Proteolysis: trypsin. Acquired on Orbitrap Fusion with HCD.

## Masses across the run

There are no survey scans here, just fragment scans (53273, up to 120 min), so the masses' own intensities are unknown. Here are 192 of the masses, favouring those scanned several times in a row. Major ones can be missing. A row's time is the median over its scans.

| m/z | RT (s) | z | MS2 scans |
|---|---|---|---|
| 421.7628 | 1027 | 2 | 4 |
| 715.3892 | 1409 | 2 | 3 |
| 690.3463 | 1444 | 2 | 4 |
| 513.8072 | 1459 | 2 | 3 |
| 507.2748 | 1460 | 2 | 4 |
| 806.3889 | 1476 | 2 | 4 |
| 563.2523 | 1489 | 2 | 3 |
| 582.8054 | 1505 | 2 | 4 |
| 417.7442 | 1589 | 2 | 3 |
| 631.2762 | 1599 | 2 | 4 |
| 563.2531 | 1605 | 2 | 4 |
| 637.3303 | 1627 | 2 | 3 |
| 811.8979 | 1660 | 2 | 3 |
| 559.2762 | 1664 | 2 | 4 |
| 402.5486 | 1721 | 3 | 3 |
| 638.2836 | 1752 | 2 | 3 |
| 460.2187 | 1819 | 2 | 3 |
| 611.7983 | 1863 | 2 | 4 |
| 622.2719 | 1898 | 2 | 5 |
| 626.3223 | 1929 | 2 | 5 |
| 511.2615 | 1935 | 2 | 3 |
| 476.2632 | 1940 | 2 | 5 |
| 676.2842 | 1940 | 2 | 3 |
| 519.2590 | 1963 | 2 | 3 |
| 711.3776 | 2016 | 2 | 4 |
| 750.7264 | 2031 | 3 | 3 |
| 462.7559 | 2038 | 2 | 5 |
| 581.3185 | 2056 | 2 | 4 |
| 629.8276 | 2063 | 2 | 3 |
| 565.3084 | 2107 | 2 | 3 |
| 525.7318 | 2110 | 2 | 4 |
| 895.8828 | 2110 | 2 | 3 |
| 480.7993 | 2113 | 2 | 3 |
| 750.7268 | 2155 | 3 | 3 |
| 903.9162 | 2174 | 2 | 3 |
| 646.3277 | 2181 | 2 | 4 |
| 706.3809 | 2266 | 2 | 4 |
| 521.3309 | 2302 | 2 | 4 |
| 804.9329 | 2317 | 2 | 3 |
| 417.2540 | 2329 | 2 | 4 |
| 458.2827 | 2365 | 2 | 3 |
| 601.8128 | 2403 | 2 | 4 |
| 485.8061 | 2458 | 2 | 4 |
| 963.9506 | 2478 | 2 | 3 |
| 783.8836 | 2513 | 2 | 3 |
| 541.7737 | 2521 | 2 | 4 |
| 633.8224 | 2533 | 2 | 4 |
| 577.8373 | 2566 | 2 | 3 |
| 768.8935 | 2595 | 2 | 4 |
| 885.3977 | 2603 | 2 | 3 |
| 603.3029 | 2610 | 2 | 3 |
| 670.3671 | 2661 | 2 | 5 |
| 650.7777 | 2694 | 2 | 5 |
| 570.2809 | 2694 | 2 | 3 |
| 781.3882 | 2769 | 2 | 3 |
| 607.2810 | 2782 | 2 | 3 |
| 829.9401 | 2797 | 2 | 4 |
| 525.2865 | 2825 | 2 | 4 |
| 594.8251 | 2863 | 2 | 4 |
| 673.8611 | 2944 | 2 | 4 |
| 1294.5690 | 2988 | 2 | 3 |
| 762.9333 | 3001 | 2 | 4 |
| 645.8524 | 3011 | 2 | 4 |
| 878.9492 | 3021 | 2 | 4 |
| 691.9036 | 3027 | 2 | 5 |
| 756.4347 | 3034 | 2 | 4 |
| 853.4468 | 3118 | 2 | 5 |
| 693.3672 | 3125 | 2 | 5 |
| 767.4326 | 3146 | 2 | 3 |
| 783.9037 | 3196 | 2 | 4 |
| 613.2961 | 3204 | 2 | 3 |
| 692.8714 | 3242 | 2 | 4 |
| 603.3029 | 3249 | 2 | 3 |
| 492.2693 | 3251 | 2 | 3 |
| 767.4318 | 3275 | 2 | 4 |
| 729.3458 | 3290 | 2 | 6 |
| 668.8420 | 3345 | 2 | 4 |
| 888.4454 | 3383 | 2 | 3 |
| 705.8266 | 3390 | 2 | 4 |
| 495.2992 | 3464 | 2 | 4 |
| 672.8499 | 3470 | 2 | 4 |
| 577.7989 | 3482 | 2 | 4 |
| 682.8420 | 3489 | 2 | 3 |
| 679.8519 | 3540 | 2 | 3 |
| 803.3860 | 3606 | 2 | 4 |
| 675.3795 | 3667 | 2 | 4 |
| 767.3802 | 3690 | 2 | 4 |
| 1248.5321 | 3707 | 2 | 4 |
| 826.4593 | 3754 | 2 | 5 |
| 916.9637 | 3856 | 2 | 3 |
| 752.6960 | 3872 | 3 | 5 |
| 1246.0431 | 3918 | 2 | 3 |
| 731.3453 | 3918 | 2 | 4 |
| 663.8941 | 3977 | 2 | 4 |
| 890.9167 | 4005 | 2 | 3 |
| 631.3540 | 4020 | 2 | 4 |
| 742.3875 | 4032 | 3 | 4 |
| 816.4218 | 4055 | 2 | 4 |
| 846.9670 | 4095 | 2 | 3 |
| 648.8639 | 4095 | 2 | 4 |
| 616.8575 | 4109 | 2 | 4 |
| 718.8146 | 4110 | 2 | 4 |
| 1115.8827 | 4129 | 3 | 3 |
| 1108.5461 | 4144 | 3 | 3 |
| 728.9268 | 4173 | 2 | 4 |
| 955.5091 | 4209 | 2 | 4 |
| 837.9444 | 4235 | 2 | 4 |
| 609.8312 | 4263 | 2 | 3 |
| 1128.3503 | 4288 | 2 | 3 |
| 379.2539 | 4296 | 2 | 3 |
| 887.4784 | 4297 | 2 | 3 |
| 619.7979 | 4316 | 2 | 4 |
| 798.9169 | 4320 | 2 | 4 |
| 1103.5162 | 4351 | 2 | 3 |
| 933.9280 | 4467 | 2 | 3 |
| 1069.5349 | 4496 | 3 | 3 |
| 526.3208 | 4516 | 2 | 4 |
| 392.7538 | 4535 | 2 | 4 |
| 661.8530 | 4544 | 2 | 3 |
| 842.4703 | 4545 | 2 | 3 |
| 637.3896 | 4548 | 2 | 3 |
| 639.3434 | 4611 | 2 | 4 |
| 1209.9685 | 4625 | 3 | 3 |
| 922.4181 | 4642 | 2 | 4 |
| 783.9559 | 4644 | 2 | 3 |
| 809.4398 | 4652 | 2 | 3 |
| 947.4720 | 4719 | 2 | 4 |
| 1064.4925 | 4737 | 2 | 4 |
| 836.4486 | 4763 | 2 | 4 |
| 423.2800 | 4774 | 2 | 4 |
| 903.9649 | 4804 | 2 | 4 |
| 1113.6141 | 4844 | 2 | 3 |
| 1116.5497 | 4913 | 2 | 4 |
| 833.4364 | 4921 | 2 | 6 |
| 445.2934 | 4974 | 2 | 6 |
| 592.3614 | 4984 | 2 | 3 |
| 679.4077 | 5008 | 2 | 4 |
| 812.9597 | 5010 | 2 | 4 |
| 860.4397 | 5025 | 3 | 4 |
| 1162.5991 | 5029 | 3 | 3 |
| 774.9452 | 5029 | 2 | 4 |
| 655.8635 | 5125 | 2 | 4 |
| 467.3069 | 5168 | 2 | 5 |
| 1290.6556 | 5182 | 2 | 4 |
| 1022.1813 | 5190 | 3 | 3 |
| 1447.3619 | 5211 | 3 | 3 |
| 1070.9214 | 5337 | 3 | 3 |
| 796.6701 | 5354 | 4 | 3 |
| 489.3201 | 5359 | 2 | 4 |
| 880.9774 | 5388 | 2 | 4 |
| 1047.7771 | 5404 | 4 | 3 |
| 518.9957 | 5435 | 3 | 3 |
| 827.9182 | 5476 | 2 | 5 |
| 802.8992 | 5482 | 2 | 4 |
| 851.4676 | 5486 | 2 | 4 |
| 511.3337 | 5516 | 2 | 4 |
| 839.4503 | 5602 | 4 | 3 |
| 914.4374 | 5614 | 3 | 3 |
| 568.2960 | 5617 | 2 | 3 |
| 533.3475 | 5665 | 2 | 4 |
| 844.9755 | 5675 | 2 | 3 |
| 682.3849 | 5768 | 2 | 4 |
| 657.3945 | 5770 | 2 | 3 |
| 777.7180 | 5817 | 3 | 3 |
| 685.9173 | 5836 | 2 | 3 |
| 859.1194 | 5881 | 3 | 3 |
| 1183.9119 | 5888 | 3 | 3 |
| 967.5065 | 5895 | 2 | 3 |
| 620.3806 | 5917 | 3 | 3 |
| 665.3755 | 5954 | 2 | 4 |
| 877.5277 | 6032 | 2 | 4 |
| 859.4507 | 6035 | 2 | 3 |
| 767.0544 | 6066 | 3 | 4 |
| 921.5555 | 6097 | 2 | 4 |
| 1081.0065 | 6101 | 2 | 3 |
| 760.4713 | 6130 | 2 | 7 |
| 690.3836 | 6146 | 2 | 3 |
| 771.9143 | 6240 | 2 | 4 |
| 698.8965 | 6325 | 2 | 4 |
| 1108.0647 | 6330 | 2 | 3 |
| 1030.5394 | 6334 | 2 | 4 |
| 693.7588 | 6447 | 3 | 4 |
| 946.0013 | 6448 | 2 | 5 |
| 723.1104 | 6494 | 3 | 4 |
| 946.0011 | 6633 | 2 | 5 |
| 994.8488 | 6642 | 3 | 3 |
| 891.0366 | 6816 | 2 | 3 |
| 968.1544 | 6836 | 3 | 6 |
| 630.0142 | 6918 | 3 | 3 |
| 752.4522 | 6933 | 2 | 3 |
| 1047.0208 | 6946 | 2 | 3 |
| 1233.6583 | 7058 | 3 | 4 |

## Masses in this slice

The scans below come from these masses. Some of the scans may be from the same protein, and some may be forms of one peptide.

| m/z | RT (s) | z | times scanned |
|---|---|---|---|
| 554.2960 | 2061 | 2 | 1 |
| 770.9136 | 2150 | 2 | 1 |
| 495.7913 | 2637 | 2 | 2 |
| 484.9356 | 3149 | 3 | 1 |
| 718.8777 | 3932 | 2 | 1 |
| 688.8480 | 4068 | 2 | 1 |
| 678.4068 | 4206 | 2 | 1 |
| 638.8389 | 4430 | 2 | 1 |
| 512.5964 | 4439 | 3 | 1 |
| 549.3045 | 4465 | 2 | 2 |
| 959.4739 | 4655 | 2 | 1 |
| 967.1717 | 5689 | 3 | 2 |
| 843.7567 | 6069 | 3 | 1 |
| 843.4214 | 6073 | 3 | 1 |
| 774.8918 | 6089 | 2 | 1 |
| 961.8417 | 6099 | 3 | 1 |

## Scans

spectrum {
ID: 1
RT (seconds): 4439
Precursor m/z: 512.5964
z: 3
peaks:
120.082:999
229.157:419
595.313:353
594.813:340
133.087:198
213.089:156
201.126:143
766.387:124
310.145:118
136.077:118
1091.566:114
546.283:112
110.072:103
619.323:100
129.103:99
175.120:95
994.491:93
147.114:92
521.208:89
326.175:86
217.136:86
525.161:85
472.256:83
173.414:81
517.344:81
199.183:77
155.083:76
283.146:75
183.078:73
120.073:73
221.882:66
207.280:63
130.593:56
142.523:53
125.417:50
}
Candidate: EAFPPDIFFTHSK
Probability correct: 0.99
Annotation: 120.082 F immonium | 595.313 y10++ M+1 | 594.813 y10++ | 213.089 internal PD | 766.387 y6 | 310.145 internal PPD | 1091.566 y9 | 546.283 y9++ | 110.072 H immonium | 619.323 y5 | 129.103 y1-H2O | 994.491 y8 | 147.114 y1 | 326.175 internal PDI | 472.256 y4 | 183.078 b2-H2O

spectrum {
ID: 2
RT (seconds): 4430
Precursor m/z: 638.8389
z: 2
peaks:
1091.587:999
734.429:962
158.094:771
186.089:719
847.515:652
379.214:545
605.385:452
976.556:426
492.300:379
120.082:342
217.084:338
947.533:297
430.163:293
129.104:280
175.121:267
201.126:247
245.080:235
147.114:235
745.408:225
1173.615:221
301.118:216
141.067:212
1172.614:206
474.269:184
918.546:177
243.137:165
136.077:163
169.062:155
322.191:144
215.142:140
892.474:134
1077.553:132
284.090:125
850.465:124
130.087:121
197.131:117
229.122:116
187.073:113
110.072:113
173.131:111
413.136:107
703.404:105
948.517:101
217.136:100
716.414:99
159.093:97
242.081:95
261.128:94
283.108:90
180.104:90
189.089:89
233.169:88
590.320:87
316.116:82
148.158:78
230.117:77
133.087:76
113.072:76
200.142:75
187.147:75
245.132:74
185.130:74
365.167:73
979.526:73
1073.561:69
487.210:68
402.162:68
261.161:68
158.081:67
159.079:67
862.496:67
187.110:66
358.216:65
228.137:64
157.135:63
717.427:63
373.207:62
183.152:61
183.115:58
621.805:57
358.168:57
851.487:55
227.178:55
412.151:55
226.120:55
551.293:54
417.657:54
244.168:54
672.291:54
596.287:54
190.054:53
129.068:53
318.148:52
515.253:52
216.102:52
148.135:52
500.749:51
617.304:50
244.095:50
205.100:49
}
Candidate: NADEIELIGFR
Probability correct: 0.99
Annotation: 1091.587 y9 | 734.429 y6 | 158.094 a2 | 186.089 b2 | 847.515 y7 | 379.214 y3 | 605.385 y5 | 976.556 y8 | 492.300 y4 | 120.082 F immonium | 217.084 internal DE-CO | 430.163 b4 | 175.121 y1 | 245.080 internal DE | 301.118 b3 | 243.137 internal EI | 169.062 b2-NH3 | 322.191 y2 | 215.142 internal EI-CO | 284.090 b3-NH3 | 187.073 internal AD | 413.136 b4-NH3 | 716.414 y6-H2O | 283.108 b3-H2O | 316.116 internal ADE | 487.210 internal DEIE | 159.079 internal AD-CO | 358.168 internal DEI | 227.178 internal LI | 412.151 b4-H2O | 672.291 b6 | 205.100 internal GF

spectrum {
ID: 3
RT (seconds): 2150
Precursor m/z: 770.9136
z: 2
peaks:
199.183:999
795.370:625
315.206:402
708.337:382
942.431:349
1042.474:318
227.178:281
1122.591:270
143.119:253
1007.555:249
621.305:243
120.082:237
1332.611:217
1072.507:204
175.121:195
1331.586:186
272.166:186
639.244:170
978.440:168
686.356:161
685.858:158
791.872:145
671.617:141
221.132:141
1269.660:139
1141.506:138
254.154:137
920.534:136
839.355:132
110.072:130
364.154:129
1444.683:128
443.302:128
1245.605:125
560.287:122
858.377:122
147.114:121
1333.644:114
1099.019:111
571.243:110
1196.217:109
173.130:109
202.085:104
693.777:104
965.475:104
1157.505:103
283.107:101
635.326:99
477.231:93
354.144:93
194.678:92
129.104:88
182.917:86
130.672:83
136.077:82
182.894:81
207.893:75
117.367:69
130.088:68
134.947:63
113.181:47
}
Candidate: GITFDSGGYSLKPAK
Probability correct: 0.99
Annotation: 315.206 y3 | 1122.591 y11 | 143.119 a2 | 1007.555 y10 | 120.082 F immonium | 272.166 b3 | 686.356 y13++ M+1 | 685.858 y13++ | 1269.660 y12 | 254.154 b3-H2O | 920.534 y9 | 364.154 internal TFD | 443.302 y4 | 147.114 y1 | 202.085 internal SGG | 129.104 y1-H2O | 136.077 Y immonium | 130.088 y1-NH3
Probable second peptide in the scan: LLEGEDAHLSSSQFSSGSQSSR (3+), giving 175.121 y1 | 227.178 b2 | 621.305 y6 | 708.337 y7 | 795.370 y8 | 1444.683 y14

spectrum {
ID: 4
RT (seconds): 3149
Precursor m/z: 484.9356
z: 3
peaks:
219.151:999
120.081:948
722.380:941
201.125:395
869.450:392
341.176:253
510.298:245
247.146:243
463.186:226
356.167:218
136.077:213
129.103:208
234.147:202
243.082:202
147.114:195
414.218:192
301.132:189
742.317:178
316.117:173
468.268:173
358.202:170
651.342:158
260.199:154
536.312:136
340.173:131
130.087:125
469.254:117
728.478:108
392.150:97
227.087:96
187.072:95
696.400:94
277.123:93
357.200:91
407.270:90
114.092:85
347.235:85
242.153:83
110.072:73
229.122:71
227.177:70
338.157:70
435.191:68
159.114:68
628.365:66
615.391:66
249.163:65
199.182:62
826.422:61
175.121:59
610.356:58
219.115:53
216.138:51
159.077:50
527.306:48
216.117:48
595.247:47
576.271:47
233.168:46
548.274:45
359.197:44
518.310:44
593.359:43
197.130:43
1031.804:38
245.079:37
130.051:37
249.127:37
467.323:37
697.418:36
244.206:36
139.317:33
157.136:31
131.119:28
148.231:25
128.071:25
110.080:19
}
Candidate: YHLLTESVYLSK
Probability correct: 0.99
Annotation: 510.298 y4 | 136.077 Y immonium | 129.103 y1-H2O | 234.147 y2 | 147.114 y1 | 414.218 b3 | 301.132 b2 | 130.087 y1-NH3 | 696.400 y6 | 347.235 y3 | 110.072 H immonium | 826.422 b7-H2O | 216.138 y2-H2O | 527.306 b4
Probable second peptide in the scan: VFADEFIK (2+), giving 247.146 b2 | 260.199 y2 | 407.270 y3 | 536.312 y4 | 651.342 y5 | 722.380 y6 | 869.450 y7

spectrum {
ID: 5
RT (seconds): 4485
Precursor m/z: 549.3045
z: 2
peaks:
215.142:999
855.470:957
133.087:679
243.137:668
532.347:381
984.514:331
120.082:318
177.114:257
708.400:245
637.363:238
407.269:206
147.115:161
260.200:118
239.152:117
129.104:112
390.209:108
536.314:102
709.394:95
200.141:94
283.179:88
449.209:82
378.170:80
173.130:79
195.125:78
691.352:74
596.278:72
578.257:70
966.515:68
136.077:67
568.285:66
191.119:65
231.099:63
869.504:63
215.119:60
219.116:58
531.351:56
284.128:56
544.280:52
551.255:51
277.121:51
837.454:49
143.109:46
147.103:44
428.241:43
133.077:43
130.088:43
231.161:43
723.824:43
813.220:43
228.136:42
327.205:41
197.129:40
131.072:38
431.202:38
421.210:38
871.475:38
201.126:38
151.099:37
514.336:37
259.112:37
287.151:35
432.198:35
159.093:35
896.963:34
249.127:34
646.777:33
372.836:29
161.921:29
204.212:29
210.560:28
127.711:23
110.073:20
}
Candidate: IEFATEFLK
Probability correct: 0.99
Annotation: 215.142 a2 | 855.470 y7 | 243.137 b2 | 984.514 y8 | 120.082 F immonium | 708.400 y6 | 637.363 y5 | 407.269 y3 | 147.115 y1 | 260.200 y2 | 129.104 y1-H2O | 390.209 b3 | 536.314 y4 | 449.209 internal EFAT | 378.170 internal TEF | 191.119 internal FA-CO | 231.099 internal TE | 219.116 internal FA | 544.280 b5-H2O | 277.121 internal EF | 837.454 y7-H2O | 428.241 y7++ | 130.088 y1-NH3 | 259.112 internal EF-H2O | 249.127 internal EF-CO

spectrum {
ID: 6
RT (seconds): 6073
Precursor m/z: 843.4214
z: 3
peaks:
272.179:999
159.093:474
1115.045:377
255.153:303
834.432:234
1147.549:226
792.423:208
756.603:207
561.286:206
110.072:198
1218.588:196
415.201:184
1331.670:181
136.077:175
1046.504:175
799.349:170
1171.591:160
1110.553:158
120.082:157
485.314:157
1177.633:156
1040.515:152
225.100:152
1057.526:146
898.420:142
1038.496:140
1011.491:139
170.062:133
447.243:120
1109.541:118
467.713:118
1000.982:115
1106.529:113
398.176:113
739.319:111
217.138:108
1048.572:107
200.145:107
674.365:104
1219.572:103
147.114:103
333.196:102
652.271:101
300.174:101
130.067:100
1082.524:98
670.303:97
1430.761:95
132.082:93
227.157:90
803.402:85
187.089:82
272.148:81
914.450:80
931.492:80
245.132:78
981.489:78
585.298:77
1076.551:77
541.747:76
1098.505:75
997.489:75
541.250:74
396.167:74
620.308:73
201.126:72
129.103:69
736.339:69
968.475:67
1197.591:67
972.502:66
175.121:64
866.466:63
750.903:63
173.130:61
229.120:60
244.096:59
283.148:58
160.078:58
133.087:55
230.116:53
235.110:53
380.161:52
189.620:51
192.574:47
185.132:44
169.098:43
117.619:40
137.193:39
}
Candidate: WIDLGNDHFVLATDQELNNWK
Probability correct: 0.99
Annotation: 272.179 a2 | 159.093 W immonium | 1115.045 y19++ | 1147.549 y9 | 561.286 y4 | 110.072 H immonium | 1218.588 y10 | 415.201 b3 | 1331.670 y11 | 1046.504 y8 | 1171.591 y20++ | 120.082 F immonium | 1057.526 y18++ | 447.243 y3 | 467.713 b8-NH3++ | 1000.982 y17++ | 1106.529 y19-NH3++ | 674.365 y5 | 147.114 y1 | 333.196 y2 | 300.174 b2 | 1430.761 y12 | 803.402 y6 | 914.450 y7-NH3 | 585.298 b5 | 541.747 b9-NH3++ M+1 | 1098.505 b9 | 541.250 b9-NH3++ | 201.126 internal ID-CO | 129.103 y1-H2O | 1197.591 b10 | 229.120 internal ID | 244.096 internal DQ | 185.132 internal LA

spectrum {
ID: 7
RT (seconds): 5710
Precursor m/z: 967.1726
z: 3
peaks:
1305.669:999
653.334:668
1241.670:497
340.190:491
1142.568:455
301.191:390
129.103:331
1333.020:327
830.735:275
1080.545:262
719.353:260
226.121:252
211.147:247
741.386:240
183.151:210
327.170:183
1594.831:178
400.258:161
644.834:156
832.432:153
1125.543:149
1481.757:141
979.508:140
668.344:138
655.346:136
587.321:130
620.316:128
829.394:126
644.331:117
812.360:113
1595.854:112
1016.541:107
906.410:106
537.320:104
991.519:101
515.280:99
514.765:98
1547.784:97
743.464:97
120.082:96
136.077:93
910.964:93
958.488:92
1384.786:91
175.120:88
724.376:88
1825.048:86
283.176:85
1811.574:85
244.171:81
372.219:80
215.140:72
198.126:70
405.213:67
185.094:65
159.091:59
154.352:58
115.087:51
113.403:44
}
Candidate: NAKPIFNNENPLEIPQTFIGM[+15.9949]DVGPK
Probability correct: 0.99
Annotation: 1305.669 y12 | 653.334 y12++ | 1241.670 y12-CH4SO | 340.190 internal PLE | 1142.568 b10 | 301.191 y3 | 129.103 y1-H2O | 1080.545 y10 | 719.353 y7 | 226.121 internal PQ | 211.147 internal PI | 741.386 b13++ | 183.151 internal PI-CO | 327.170 internal PQT | 1594.831 b14 | 400.258 y4 | 644.834 y12-NH3++ | 832.432 y8 | 1125.543 b10-NH3 | 1481.757 b13 | 979.508 y9 | 668.344 b12-NH3++ | 655.346 y7-CH4SO | 587.321 internal PQTFI | 620.316 b11++ | 644.331 y12-H2O++ | 515.280 y5 | 514.765 b9++ | 1547.784 y14 | 120.082 F immonium | 244.171 y2 | 198.126 internal PQ-CO

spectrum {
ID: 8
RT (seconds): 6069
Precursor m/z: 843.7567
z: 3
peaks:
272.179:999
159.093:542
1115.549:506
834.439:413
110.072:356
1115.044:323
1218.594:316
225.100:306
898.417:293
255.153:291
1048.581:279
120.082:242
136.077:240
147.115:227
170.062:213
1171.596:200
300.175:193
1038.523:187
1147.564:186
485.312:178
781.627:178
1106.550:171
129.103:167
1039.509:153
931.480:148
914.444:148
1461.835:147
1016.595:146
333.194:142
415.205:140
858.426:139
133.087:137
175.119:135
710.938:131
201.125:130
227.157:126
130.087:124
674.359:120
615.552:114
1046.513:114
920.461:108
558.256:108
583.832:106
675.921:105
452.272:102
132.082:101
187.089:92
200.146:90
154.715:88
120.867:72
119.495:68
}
Candidate: WIDLGNDHFVLATDQELNNWK selected as M+1
Probability correct: 0.90
Annotation: 272.179 a2 | 159.093 W immonium | 1115.549 y19++ M+1 | 110.072 H immonium | 1115.044 y19++ | 1218.594 y10 | 120.082 F immonium | 147.115 y1 | 1171.596 y20++ | 300.175 b2 | 1147.564 y9 | 1106.550 y19-NH3++ | 129.103 y1-H2O | 931.480 y7 | 914.444 y7-NH3 | 333.194 y2 | 415.205 b3 | 130.087 y1-NH3 | 674.359 y5 | 1046.513 y8

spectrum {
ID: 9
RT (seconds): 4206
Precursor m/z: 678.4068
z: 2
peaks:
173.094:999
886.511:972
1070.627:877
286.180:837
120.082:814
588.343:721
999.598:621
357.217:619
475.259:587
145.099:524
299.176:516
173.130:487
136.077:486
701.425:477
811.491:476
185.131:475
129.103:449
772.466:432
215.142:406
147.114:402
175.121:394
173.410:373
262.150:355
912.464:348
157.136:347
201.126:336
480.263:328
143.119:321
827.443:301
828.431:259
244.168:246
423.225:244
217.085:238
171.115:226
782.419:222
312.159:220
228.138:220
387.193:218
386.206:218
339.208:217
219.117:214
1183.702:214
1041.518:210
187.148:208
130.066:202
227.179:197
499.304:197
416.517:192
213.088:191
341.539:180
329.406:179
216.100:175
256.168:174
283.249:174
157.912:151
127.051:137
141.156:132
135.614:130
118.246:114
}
Candidate: TAIALNAILAQEK
Probability correct: 0.99
Annotation: 173.094 b2 | 886.511 y8 | 1070.627 y10 | 286.180 b3 | 588.343 y5 | 999.598 y9 | 357.217 b4 | 475.259 y4 | 145.099 a2 | 299.176 internal ALN | 701.425 y6 | 185.131 internal AI | 129.103 y1-H2O | 772.466 y7 | 147.114 y1 | 157.136 internal AI-CO | 228.138 internal LN | 387.193 y3-NH3 | 386.206 y3-H2O | 339.208 b4-H2O | 1183.702 y11 | 227.179 internal IL | 256.168 internal AIA

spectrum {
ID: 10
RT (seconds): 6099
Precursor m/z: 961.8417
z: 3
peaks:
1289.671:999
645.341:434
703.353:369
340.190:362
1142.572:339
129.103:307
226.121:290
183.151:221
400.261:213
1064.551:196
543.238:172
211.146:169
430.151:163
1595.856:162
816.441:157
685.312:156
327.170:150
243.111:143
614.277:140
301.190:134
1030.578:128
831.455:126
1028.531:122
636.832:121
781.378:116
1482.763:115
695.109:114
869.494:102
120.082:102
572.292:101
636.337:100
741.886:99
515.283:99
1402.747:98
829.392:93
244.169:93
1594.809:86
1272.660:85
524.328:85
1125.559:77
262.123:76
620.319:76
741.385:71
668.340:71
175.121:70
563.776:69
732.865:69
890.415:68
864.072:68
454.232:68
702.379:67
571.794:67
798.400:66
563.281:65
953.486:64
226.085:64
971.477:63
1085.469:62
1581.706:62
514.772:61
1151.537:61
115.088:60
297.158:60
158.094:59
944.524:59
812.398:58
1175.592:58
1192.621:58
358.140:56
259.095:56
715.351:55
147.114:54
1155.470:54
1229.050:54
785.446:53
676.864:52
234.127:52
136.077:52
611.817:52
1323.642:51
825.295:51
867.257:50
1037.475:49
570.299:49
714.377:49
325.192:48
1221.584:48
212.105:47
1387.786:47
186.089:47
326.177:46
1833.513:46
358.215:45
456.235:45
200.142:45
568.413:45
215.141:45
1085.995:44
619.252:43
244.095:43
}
Compared with scan 7, the neutral mass is about 15.99 Da lighter. Shared peaks include that scan's b9++, b10, b11++, b13++, y2, y3, y4 and y5. Shifted by that mass, divided by the ion's charge: that scan's y7 to 703.353, y8 to 816.441, y10 to 1064.551, y12 to 1289.671, y12++ to 645.341.
Candidate: NAKPIFNNENPLEIPQTFIGMDVGPK
Probability correct: 0.99
Annotation: 1289.671 y12 | 645.341 y12++ | 703.353 y7 | 340.190 internal PLE | 1142.572 b10 | 129.103 y1-H2O | 226.121 internal PQ | 183.151 internal PI-CO | 400.261 y4 | 1064.551 y10 | 211.146 internal PI | 816.441 y8 | 327.170 internal PQT | 301.190 y3 | 1028.531 b9 | 636.832 y12-NH3++ | 120.082 F immonium | 636.337 y12-H2O++ | 741.886 b13++ M+1 | 515.283 y5 | 1402.747 y13 | 244.169 y2 | 1272.660 y12-NH3 | 524.328 b5 | 1125.559 b10-NH3 | 262.123 internal FN | 620.319 b11++ | 741.385 b13++ | 668.340 b12-NH3++ | 732.865 b13-NH3++ | 571.794 b10++ | 563.281 b10-NH3++ | 226.085 internal NE-H2O | 514.772 b9++ | 297.158 b3-NH3 | 158.094 a2 | 1175.592 y11-NH3 | 1192.621 y11 | 358.140 internal NNE | 715.351 internal PIFNNE | 147.114 y1 | 785.446 b7 | 676.864 b12++ | 234.127 internal FN-CO | 325.192 internal NPL | 212.105 internal NP | 186.089 b2 | 358.215 internal PIF | 200.142 internal AK | 244.095 internal NE

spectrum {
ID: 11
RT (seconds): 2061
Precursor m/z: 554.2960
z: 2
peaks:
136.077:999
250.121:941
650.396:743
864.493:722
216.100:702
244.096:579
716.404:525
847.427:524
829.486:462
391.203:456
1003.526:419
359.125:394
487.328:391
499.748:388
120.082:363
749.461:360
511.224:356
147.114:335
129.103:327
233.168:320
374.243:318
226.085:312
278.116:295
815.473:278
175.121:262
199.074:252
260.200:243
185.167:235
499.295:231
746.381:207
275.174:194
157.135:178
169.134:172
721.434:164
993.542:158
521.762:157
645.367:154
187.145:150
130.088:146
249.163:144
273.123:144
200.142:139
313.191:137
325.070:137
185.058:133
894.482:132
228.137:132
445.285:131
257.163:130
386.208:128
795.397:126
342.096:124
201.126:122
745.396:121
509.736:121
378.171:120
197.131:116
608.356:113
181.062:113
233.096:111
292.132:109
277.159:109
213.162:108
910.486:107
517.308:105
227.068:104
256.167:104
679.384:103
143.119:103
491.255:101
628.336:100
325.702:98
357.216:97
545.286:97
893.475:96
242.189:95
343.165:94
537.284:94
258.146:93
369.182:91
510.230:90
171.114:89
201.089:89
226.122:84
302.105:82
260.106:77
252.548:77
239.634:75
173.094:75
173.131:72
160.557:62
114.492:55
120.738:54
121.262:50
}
Candidate: NEDVYLNLK
Probability correct: 0.99
Annotation: 136.077 Y immonium | 650.396 y5 | 864.493 y7 | 216.100 a2 | 244.096 b2 | 391.203 internal YLN | 359.125 b3 | 487.328 y4 | 749.461 y6 | 147.114 y1 | 129.103 y1-H2O | 374.243 y3 | 226.085 b2-H2O | 260.200 y2 | 993.542 y8 | 130.088 y1-NH3 | 342.096 b3-NH3 | 378.171 internal DVY | 227.068 b2-NH3 | 491.255 internal DVYL | 325.702 y5++ | 357.216 y3-NH3 | 545.286 parent-H2O++ | 242.189 y2-H2O

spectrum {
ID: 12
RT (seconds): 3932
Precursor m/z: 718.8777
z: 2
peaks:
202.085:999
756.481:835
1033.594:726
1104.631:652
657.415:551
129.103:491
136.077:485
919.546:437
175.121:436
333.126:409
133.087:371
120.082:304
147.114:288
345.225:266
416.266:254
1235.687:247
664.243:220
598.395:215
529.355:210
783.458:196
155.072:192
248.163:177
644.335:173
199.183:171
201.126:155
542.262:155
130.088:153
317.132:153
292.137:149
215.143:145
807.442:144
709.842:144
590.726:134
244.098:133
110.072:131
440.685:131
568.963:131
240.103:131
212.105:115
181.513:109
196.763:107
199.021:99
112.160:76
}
Candidate: SNMANYVQLAGIR
Probability correct: 0.99
Annotation: 202.085 b2 | 756.481 y7 | 1033.594 y9 | 1104.631 y10 | 657.415 y6 | 136.077 Y immonium | 919.546 y8 | 175.121 y1 | 333.126 b3 | 345.225 y3 | 416.266 y4 | 664.243 b6-NH3 | 529.355 y5 | 317.132 internal NMA

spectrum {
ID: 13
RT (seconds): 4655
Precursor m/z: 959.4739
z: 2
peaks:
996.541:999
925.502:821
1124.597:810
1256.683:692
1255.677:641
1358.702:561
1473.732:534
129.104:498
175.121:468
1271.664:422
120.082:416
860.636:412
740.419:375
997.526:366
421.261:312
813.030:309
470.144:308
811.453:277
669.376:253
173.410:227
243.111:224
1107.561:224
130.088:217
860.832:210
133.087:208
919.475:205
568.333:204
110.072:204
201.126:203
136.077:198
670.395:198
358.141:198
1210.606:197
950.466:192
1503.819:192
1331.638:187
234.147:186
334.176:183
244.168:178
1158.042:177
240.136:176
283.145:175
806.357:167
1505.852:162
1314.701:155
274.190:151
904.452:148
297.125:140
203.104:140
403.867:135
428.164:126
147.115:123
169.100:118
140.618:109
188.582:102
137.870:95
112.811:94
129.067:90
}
Candidate: TTNQDSFQANAATFFVR
Probability correct: 0.99
Annotation: 996.541 y9 | 925.502 y8 | 1124.597 y10 | 1358.702 y12 | 1473.732 y13 | 175.121 y1 | 1271.664 y11 | 120.082 F immonium | 740.419 y6 | 421.261 y3 | 811.453 y7 | 669.376 y5 | 243.111 internal NQ | 1107.561 y10-NH3 | 568.333 y4 | 358.141 internal NQD | 950.466 parent-H2O++ | 274.190 y2 | 203.104 b2

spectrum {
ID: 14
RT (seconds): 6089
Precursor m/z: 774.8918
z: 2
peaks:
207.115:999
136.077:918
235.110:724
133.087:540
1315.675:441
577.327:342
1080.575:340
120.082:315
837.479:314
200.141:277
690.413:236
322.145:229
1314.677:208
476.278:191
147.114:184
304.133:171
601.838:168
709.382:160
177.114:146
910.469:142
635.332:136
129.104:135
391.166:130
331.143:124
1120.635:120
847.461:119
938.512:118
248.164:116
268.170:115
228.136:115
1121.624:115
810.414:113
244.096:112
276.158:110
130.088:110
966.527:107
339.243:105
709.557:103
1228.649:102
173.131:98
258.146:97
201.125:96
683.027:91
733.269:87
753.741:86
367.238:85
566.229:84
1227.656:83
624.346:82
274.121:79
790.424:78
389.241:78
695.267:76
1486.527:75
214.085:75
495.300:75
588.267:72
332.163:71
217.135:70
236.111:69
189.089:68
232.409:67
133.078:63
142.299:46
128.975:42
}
Candidate: YASFNEFLTSLEK
Probability correct: 0.99
Annotation: 207.115 a2 | 136.077 Y immonium | 235.110 b2 | 577.327 y5 | 1080.575 y9 | 120.082 F immonium | 837.479 y7 | 690.413 y6 | 322.145 b3 | 1314.677 y11 | 476.278 y4 | 147.114 y1 | 304.133 b3-H2O | 129.104 y1-H2O | 391.166 internal FNE | 244.096 internal NE | 276.158 y2 | 130.088 y1-NH3 | 966.527 y8 | 1228.649 y10 M+1 | 173.131 internal SL-CO | 258.146 y2-H2O | 201.125 internal SL | 566.229 b5-NH3 | 1227.656 y10 | 389.241 y3 | 695.267 b6-NH3 | 189.089 internal TS

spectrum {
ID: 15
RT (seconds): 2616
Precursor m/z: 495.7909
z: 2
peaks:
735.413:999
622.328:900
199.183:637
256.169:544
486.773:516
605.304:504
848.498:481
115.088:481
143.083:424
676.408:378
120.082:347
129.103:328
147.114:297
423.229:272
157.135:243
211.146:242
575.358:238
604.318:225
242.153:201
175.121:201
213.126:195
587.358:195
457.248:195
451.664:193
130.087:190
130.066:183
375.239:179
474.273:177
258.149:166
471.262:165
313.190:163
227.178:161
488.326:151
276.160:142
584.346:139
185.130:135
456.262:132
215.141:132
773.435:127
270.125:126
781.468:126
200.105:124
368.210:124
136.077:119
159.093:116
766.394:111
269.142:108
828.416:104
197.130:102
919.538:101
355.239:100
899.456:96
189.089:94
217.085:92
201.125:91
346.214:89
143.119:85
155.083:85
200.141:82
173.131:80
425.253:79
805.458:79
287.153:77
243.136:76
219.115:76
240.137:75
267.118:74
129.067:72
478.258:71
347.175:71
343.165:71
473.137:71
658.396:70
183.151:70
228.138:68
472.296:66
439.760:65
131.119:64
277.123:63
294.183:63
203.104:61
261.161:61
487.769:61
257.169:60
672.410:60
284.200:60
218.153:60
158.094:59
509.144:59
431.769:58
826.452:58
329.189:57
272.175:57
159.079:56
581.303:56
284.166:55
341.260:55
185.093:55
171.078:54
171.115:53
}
Candidate: AALIQAFEK
Probability correct: 0.99
Annotation: 735.413 y6 | 622.328 y5 | 199.183 internal LI-CO | 256.169 b3 | 605.304 y5-NH3 | 848.498 y7 | 115.088 a2 | 143.083 b2 | 120.082 F immonium | 129.103 y1-H2O | 147.114 y1 | 423.229 y3 | 157.135 internal AL-CO | 604.318 y5-H2O | 242.153 internal IQ | 130.087 y1-NH3 | 258.149 y2-H2O | 313.190 internal IQA | 227.178 internal LI | 276.160 y2 | 185.130 internal AL | 200.105 internal QA | 368.210 y6++ | 919.538 y8 | 355.239 internal LIQ | 219.115 internal AF | 347.175 internal QAF | 277.123 internal FE | 826.452 b8-H2O

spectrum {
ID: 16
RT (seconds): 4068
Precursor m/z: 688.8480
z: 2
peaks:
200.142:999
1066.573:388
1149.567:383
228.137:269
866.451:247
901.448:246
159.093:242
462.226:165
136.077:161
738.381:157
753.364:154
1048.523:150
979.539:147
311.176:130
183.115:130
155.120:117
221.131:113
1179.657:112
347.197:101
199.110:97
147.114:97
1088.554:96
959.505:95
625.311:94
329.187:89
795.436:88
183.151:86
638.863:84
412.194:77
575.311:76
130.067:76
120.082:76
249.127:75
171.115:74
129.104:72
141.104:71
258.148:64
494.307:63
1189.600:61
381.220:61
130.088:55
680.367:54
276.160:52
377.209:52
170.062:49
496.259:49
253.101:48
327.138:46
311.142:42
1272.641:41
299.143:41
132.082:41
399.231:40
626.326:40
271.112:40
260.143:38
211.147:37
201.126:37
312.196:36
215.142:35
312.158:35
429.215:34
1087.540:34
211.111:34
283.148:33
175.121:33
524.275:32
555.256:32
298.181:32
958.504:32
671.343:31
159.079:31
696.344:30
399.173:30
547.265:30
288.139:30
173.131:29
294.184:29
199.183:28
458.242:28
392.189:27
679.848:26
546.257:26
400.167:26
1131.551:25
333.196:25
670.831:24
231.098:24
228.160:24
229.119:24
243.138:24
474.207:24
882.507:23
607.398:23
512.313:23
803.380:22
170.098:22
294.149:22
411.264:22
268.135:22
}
Candidate: NITFYYIDAEK
Probability correct: 0.99
Annotation: 200.142 a2 | 1149.567 y9 | 228.137 b2 | 901.448 y7 | 462.226 y4 | 136.077 Y immonium | 738.381 y6 | 1048.523 y8 | 311.176 b3-H2O | 347.197 y3 | 147.114 y1 | 329.187 b3 | 412.194 internal TFY | 575.311 y5 | 120.082 F immonium | 129.104 y1-H2O | 258.148 y2-H2O | 130.088 y1-NH3 | 276.160 y2 | 312.158 b3-NH3 | 211.111 b2-NH3 | 555.256 internal YYID | 458.242 b4-H2O | 392.189 internal YID | 679.848 parent-H2O++ | 1131.551 y9-H2O | 474.207 internal FYY

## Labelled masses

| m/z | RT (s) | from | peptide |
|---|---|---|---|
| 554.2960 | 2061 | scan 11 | NEDVYLNLK |
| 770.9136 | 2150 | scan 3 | GITFDSGGYSLKPAK |
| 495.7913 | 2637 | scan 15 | AALIQAFEK |
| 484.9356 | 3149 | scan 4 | YHLLTESVYLSK |
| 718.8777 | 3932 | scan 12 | SNMANYVQLAGIR |
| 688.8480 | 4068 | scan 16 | NITFYYIDAEK |
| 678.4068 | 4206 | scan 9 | TAIALNAILAQEK |
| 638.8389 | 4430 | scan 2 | NADEIELIGFR |
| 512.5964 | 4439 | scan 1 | EAFPPDIFFTHSK |
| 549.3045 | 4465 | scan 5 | IEFATEFLK |
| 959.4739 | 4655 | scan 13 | TTNQDSFQANAATFFVR |
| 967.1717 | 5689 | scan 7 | NAKPIFNNENPLEIPQTFIGM[+15.9949]DVGPK |
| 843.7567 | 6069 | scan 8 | WIDLGNDHFVLATDQELNNWK selected as M+1 |
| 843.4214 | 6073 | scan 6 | WIDLGNDHFVLATDQELNNWK |
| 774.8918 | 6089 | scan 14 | YASFNEFLTSLEK |
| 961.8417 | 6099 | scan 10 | NAKPIFNNENPLEIPQTFIGMDVGPK |